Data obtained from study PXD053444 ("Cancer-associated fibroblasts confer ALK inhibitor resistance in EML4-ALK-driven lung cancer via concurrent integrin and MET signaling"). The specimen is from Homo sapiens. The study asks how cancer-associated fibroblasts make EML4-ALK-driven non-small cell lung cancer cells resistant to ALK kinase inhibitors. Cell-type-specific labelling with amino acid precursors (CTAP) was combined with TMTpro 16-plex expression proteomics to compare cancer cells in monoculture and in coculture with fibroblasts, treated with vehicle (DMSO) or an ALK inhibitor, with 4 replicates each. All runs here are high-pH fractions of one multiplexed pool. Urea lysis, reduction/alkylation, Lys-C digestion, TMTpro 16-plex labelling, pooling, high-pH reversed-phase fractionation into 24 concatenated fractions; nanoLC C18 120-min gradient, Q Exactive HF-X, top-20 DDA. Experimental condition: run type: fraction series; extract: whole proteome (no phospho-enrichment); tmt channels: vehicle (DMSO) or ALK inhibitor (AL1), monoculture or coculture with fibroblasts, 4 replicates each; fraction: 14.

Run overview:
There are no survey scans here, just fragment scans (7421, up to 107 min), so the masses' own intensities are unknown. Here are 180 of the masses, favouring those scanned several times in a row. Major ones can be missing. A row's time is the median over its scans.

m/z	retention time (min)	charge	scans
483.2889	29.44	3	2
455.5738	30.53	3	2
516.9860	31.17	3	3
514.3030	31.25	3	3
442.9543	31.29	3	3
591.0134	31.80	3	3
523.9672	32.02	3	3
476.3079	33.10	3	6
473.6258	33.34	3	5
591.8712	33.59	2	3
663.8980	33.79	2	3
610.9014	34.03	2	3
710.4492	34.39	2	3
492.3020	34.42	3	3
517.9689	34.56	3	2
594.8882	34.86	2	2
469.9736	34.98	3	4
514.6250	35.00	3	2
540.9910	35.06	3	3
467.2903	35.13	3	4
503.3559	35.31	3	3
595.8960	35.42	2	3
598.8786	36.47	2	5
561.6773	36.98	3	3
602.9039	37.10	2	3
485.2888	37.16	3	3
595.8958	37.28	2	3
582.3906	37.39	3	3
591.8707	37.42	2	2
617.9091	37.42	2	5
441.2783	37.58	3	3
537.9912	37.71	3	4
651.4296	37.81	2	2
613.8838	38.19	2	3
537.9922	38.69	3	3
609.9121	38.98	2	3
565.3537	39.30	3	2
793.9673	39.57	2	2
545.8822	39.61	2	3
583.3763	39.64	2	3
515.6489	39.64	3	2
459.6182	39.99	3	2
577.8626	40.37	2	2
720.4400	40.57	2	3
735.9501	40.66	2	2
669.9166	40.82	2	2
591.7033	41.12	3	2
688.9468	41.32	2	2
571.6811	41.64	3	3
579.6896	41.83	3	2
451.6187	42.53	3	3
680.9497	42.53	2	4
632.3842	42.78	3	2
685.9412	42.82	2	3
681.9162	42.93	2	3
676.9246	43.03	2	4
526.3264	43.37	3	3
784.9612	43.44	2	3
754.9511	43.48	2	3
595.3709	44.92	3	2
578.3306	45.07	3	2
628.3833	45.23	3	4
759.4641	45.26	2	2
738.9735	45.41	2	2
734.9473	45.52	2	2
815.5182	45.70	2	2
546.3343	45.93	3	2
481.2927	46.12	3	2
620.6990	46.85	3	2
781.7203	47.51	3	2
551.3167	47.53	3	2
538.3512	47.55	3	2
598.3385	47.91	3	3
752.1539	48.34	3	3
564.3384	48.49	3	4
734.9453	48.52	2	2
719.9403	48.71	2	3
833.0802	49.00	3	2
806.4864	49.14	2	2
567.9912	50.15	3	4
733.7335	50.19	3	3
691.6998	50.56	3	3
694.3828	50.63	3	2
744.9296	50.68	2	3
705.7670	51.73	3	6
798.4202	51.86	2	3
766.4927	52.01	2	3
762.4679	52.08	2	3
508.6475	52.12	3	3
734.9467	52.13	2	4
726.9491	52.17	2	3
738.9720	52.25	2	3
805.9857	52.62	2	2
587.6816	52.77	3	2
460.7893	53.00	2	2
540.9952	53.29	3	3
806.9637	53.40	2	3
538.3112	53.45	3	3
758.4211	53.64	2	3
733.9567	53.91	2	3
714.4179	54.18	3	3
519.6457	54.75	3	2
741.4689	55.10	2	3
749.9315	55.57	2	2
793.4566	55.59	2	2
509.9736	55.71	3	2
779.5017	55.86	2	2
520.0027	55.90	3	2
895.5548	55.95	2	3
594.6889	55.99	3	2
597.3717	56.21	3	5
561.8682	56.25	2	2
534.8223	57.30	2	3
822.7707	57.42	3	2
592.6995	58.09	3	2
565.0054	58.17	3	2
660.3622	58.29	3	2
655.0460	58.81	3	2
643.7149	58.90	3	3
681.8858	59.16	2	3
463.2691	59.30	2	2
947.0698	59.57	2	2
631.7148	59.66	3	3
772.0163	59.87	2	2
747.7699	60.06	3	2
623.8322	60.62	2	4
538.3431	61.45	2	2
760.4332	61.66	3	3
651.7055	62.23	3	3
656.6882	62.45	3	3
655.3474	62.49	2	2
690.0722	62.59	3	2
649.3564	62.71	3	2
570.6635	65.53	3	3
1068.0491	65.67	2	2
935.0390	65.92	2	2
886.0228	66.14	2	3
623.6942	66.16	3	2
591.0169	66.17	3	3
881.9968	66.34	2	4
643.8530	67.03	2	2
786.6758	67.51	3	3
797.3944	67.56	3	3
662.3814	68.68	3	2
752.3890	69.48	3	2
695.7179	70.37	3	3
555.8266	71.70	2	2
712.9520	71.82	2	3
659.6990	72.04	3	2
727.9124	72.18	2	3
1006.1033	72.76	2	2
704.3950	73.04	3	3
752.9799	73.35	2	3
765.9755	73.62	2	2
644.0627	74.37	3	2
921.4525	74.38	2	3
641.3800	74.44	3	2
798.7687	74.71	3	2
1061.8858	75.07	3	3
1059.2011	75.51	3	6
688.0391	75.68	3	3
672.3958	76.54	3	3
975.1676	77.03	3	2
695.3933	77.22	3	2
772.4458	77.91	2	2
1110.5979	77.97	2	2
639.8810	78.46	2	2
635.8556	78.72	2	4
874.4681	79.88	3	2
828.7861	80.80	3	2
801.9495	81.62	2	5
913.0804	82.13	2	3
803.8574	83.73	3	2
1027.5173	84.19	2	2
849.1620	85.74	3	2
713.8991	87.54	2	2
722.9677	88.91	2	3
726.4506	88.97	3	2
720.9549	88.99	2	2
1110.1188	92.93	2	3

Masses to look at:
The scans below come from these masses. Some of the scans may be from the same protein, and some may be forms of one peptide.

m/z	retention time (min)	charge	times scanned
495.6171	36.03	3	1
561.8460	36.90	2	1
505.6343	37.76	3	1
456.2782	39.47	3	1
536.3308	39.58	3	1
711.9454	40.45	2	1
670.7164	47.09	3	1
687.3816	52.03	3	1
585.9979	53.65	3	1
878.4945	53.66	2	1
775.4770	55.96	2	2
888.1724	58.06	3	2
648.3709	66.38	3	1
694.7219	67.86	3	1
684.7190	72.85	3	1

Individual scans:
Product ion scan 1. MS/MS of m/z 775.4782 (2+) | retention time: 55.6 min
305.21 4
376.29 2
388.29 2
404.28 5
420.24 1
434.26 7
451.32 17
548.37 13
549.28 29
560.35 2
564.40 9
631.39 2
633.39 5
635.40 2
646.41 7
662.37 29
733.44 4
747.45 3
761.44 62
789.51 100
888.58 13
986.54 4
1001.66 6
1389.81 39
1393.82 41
Fragment annotation:
451.32	y1+ +K(tmtpro)
564.40	y2+ +L
789.51	y4+ +PQ
888.58	y5+ +V
1001.66	y6+ +I
434.26	b1+ +(tmtpro)-E
549.28	b2+ +D
662.37	b3+ +I
761.44	b4+ +V
986.54	b6+ +PQ
733.44	a4+
305.21	intact tag
Match: (tmtpro)-EDIVPQLK(tmtpro) (99%)

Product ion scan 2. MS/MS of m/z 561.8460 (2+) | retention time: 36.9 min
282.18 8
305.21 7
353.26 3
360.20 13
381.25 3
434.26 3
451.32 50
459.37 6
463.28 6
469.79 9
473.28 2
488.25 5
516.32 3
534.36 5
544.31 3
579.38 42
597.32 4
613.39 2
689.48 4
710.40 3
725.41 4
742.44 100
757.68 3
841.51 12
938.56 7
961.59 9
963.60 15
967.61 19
Fragment annotation:
451.32	y1+ +K(tmtpro)
579.38	y2+ +Q
742.44	y3+ +Y
841.51	y4+ +V
938.56	y5+ +P
469.79	y5++
282.18	b3+ +LAP
381.25	b4+ +V
544.31	b5+ +Y
725.41	y3-NH3+
353.26	a4+
516.32	a5+
488.25	PVYQ internal
305.21	intact tag
Match: LAPVYQK(tmtpro) (98%)

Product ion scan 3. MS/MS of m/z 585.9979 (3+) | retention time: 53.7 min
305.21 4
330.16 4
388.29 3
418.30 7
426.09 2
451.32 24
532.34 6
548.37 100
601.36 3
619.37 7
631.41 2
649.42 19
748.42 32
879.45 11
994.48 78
Fragment annotation:
451.32	y1+ +K(tmtpro)
548.37	y2+ +P
649.42	y3+ +T
418.30	b1+ +(tmtpro)-L
532.34	b2+ +N
619.37	b3+ +S
748.42	b4+ +E
879.45	b5+ +M
994.48	b6+ +D
631.41	y3-H2O+
601.36	b3-H2O+
330.16	DIT internal
305.21	intact tag
Match: (tmtpro)-LNSEMDITPK(tmtpro) (99%)

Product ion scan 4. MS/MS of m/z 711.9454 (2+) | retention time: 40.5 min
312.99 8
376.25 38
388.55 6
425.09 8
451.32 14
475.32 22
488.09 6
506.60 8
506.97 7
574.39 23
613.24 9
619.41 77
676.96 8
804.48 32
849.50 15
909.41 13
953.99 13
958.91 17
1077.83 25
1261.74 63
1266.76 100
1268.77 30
Fragment annotation:
451.32	y1+ +K(tmtpro)
619.41	y3+ +PA
849.50	y5+ +TE
376.25	b1+ +(tmtpro)-A
475.32	b2+ +V
574.39	b3+ +V
804.48	b5+ +TE
Match: (tmtpro)-AVVTEPAK(tmtpro) (95%)

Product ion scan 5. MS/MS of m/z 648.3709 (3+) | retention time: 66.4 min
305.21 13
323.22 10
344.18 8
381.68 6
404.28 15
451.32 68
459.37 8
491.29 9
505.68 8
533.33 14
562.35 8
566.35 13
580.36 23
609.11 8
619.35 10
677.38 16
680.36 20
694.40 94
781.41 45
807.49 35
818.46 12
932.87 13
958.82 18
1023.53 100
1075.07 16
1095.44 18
Fragment annotation:
451.32	y1+ +K(tmtpro)
580.36	y2+ +E
694.40	y3+ +N
807.49	y4+ +L
404.28	b1+ +(tmtpro)-V
533.33	b2+ +E
680.36	b3+ +M(ox)
781.41	b4+ +T
1023.53	b6+ +LE
562.35	y2-H2O+
677.38	y3-NH3+
344.18	TLE internal
305.21	intact tag
Match: (tmtpro)-VEM(ox)TLEILNEK(tmtpro) (99%)

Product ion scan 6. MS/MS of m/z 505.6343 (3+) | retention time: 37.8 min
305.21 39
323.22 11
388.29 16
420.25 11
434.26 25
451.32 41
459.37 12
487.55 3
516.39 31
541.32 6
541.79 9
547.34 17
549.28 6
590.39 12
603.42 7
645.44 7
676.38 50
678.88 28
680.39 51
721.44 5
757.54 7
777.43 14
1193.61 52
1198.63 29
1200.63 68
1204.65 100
Fragment annotation:
451.32	y1+ +K(tmtpro)
420.25	y4++ +TMR
541.32	y6++ +LE
434.26	b1+ +(tmtpro)-E
547.34	b2+ +L
676.38	b3+ +E
777.43	b4+ +T
590.39	y2-NH3+
721.44	y3-NH3+
305.21	intact tag
Match: (tmtpro)-ELETMRK(tmtpro) (98%)

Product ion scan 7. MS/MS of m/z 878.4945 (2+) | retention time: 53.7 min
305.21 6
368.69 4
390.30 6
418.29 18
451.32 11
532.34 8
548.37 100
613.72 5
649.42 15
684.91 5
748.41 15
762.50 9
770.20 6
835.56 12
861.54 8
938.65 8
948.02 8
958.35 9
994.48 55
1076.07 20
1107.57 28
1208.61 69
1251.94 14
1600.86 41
The same neutral mass as scan 3, at another charge and at about the same time. Recurring here: that scan's b1+, b2+, b4+, b6+, y1+, y2+ and y3+.
Fragment annotation:
451.32	y1+ +K(tmtpro)
548.37	y2+ +P
649.42	y3+ +T
762.50	y4+ +I
418.29	b1+ +(tmtpro)-L
532.34	b2+ +N
748.41	b4+ +SE
994.48	b6+ +MD
1107.57	b7+ +I
1208.61	b8+ +T
390.30	a1+
305.21	intact tag
Match: (tmtpro)-LNSEMDITPK(tmtpro) (99%)

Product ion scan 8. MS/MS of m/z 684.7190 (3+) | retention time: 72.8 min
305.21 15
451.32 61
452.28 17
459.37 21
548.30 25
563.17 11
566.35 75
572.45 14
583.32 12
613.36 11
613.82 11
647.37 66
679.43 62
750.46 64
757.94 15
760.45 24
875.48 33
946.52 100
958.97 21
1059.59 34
Fragment annotation:
451.32	y1+ +K(tmtpro)
566.35	y2+ +D
679.43	y3+ +I
750.46	y4+ +A
548.30	b2+ +(tmtpro)-NE
647.37	b3+ +V
760.45	b4+ +I
875.48	b5+ +D
946.52	b6+ +A
1059.59	b7+ +L
305.21	intact tag
Match: (tmtpro)-NEVIDALNEAIDK(tmtpro) (99%)

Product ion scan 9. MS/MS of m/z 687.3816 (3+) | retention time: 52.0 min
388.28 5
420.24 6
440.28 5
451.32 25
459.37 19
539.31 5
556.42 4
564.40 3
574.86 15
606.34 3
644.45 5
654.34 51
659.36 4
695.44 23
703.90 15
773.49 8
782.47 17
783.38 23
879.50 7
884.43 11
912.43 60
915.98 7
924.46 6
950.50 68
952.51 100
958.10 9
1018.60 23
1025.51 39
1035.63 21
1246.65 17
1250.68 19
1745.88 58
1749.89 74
Fragment annotation:
451.32	y1+ +K(tmtpro)
695.44	y3+ +PF
782.47	y4+ +S
1035.63	y6+ +PR
574.86	y7++ +I
703.90	y9++ +EE
539.31	b2+ +(tmtpro)-YA
654.34	b3+ +D
783.38	b4+ +E
912.43	b5+ +E
1025.51	b6+ +I
1018.60	y6-NH3+
440.28	a1+
884.43	a5+
Match: (tmtpro)-YADEEIPRSPFK(tmtpro) (99%)

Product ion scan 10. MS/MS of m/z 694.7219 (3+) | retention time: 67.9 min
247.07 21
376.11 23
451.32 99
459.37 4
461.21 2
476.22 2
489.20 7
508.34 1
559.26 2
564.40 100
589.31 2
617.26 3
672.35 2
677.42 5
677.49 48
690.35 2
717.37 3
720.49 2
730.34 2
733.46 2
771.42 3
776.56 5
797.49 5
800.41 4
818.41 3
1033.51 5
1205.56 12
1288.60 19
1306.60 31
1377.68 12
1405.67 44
Fragment annotation:
451.32	y1+ +K(tmtpro)
564.40	y2+ +L
677.49	y3+ +L
776.56	y4+ +V
733.46	y10++
797.49	y11++ +Q
247.07	b2+ +MD
376.11	b3+ +E
489.20	b4+ +L
617.26	b5+ +Q
730.34	b6+ +L
1033.51	b8+ +FR
1205.56	b10+ +GD
1306.60	b11+ +T
1405.67	b12+ +V
1288.60	b11-H2O+
461.21	a4+
1377.68	a12+
476.22	FRGD internal
Match: MDELQLFRGDTVLLK(tmtpro) (99%)

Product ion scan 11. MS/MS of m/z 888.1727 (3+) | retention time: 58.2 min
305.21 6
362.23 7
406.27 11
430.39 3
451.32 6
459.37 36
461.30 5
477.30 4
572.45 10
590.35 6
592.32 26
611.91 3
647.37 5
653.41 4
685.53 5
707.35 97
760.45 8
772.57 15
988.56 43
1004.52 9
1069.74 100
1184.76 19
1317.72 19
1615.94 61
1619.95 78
Fragment annotation:
451.32	y1+ +K(tmtpro)
653.41	y3+ +TT
362.23	b1+ +(tmtpro)-G
461.30	b2+ +V
590.35	b3+ +E
647.37	b4+ +G
760.45	b5+ +L
988.56	b7+ +ID
305.21	intact tag
Match: (tmtpro)-GVEGLIDIENPNRVAQTTK(tmtpro) (90%)

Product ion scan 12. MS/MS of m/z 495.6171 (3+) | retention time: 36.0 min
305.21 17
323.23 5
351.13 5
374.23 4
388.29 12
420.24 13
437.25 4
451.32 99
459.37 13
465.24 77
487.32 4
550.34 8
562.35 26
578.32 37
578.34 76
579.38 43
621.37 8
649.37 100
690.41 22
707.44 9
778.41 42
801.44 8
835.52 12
Fragment annotation:
451.32	y1+ +K(tmtpro)
579.38	y2+ +Q
707.44	y3+ +Q
465.24	b1+ +(tmtpro)-C(cam)
649.37	b3+ +LA
778.41	b4+ +E
562.35	y2-NH3+
690.41	y3-NH3+
437.25	a1+
550.34	a2+
621.37	a3+
Match: (tmtpro)-C(cam)LAEQQK(tmtpro) (99%)

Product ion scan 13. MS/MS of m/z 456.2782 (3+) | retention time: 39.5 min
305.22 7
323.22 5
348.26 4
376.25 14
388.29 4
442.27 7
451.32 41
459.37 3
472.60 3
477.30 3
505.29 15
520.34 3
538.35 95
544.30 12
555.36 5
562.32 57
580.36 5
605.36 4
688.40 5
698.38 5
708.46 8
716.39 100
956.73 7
Fragment annotation:
451.32	y1+ +K(tmtpro)
538.35	y2+ +S
708.46	y4+ +GL
376.25	b1+ +(tmtpro)-A
505.29	b2+ +E
562.32	b3+ +G
716.39	b5+ +PG
520.34	y2-H2O+
544.30	b3-H2O+
698.38	b5-H2O+
348.26	a1+
477.30	a2+
688.40	a5+
305.22	intact tag
Match: (tmtpro)-AEGPGLSK(tmtpro) (99%)

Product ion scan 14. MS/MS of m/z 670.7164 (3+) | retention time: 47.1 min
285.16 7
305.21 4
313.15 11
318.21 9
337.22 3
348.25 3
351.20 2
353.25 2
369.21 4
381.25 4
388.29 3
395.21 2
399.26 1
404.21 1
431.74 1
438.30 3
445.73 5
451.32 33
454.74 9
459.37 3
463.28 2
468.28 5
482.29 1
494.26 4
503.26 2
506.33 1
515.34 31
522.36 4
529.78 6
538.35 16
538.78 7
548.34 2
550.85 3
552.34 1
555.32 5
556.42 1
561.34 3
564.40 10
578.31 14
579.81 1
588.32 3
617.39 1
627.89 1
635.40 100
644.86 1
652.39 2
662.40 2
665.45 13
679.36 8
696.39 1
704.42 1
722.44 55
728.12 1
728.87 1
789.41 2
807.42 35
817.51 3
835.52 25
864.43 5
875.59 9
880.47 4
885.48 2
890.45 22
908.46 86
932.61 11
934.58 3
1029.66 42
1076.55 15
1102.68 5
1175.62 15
Fragment annotation:
451.32	y1+ +K(tmtpro)
538.35	y2+ +S
635.40	y3+ +P
318.21	y3++
722.44	y4+ +S
835.52	y5+ +L
934.58	y6+ +V
1102.68	y8+ +PA
463.28	b2+ +(tmtpro)-GT
578.31	b3+ +D
679.36	b4+ +T
807.42	b5+ +Q
908.46	b6+ +T
1076.55	b8+ +PA
1175.62	b9+ +V
617.39	y3-H2O+
704.42	y4-H2O+
817.51	y5-H2O+
789.41	b5-H2O+
890.45	b6-H2O+
880.47	a6+
369.21	TPAV internal
381.25	PAVL internal
468.28	PAVLS internal
305.21	intact tag
Match: (tmtpro)-GTDTQTPAVLSPSK(tmtpro) (99%)

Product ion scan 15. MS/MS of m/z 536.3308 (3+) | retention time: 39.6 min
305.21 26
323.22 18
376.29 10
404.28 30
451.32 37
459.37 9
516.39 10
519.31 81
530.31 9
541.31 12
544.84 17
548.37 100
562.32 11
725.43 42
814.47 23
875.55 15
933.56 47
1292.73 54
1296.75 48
Fragment annotation:
451.32	y1+ +K(tmtpro)
548.37	y2+ +P
875.55	y5+ +VVE
544.84	y7++ +GR
404.28	b1+ +(tmtpro)-V
519.31	b2+ +D
530.31	b7++
814.47	b5-NH3+
376.29	a1+
305.21	intact tag
Match: (tmtpro)-VDGRVVEPK(tmtpro) (99%)

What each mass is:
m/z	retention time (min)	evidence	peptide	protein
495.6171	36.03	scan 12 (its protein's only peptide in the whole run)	(tmtpro)-C(cam)LAEQQK(tmtpro)	NEK9 (rests on one peptide)
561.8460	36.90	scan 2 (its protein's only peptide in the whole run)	LAPVYQK(tmtpro)	TGFBI (rests on one peptide)
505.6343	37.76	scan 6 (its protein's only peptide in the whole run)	(tmtpro)-ELETMRK(tmtpro)	PITPNB (rests on one peptide)
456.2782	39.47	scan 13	(tmtpro)-AEGPGLSK(tmtpro)	FLNB
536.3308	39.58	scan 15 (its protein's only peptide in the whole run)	(tmtpro)-VDGRVVEPK(tmtpro)	HNRNPA3 (or a close relative) (rests on one peptide)
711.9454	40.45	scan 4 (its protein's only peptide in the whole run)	(tmtpro)-AVVTEPAK(tmtpro)	ZNF638 (rests on one peptide)
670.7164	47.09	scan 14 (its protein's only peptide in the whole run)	(tmtpro)-GTDTQTPAVLSPSK(tmtpro)	NOP2 (rests on one peptide)
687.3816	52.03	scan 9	(tmtpro)-YADEEIPRSPFK(tmtpro)	FLNB
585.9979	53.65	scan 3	(tmtpro)-LNSEMDITPK(tmtpro)	MYOF
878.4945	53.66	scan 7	(tmtpro)-LNSEMDITPK(tmtpro)	MYOF
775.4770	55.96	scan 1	(tmtpro)-EDIVPQLK(tmtpro)	MYOF
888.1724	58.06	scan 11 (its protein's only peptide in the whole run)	(tmtpro)-GVEGLIDIENPNRVAQTTK(tmtpro)	PDAP1 (rests on one peptide)
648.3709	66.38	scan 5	(tmtpro)-VEM(ox)TLEILNEK(tmtpro)	MYOF
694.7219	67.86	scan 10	MDELQLFRGDTVLLK(tmtpro)	VCP
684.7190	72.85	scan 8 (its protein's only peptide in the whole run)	(tmtpro)-NEVIDALNEAIDK(tmtpro)	LIG4 (rests on one peptide)

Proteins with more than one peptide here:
- Scans 1, 3, 5 and 7: 3 peptides of Myoferlin (MYOF, Q9NZM1). These scans cover residues 1238-1247, 1409-1416 and 1966-1976 of its 2061 residues.
- Scans 9 and 13: 2 peptides of Filamin-B (FLNB, O75369). These scans cover residues 850-857 and 1497-1508 of its 2602 residues.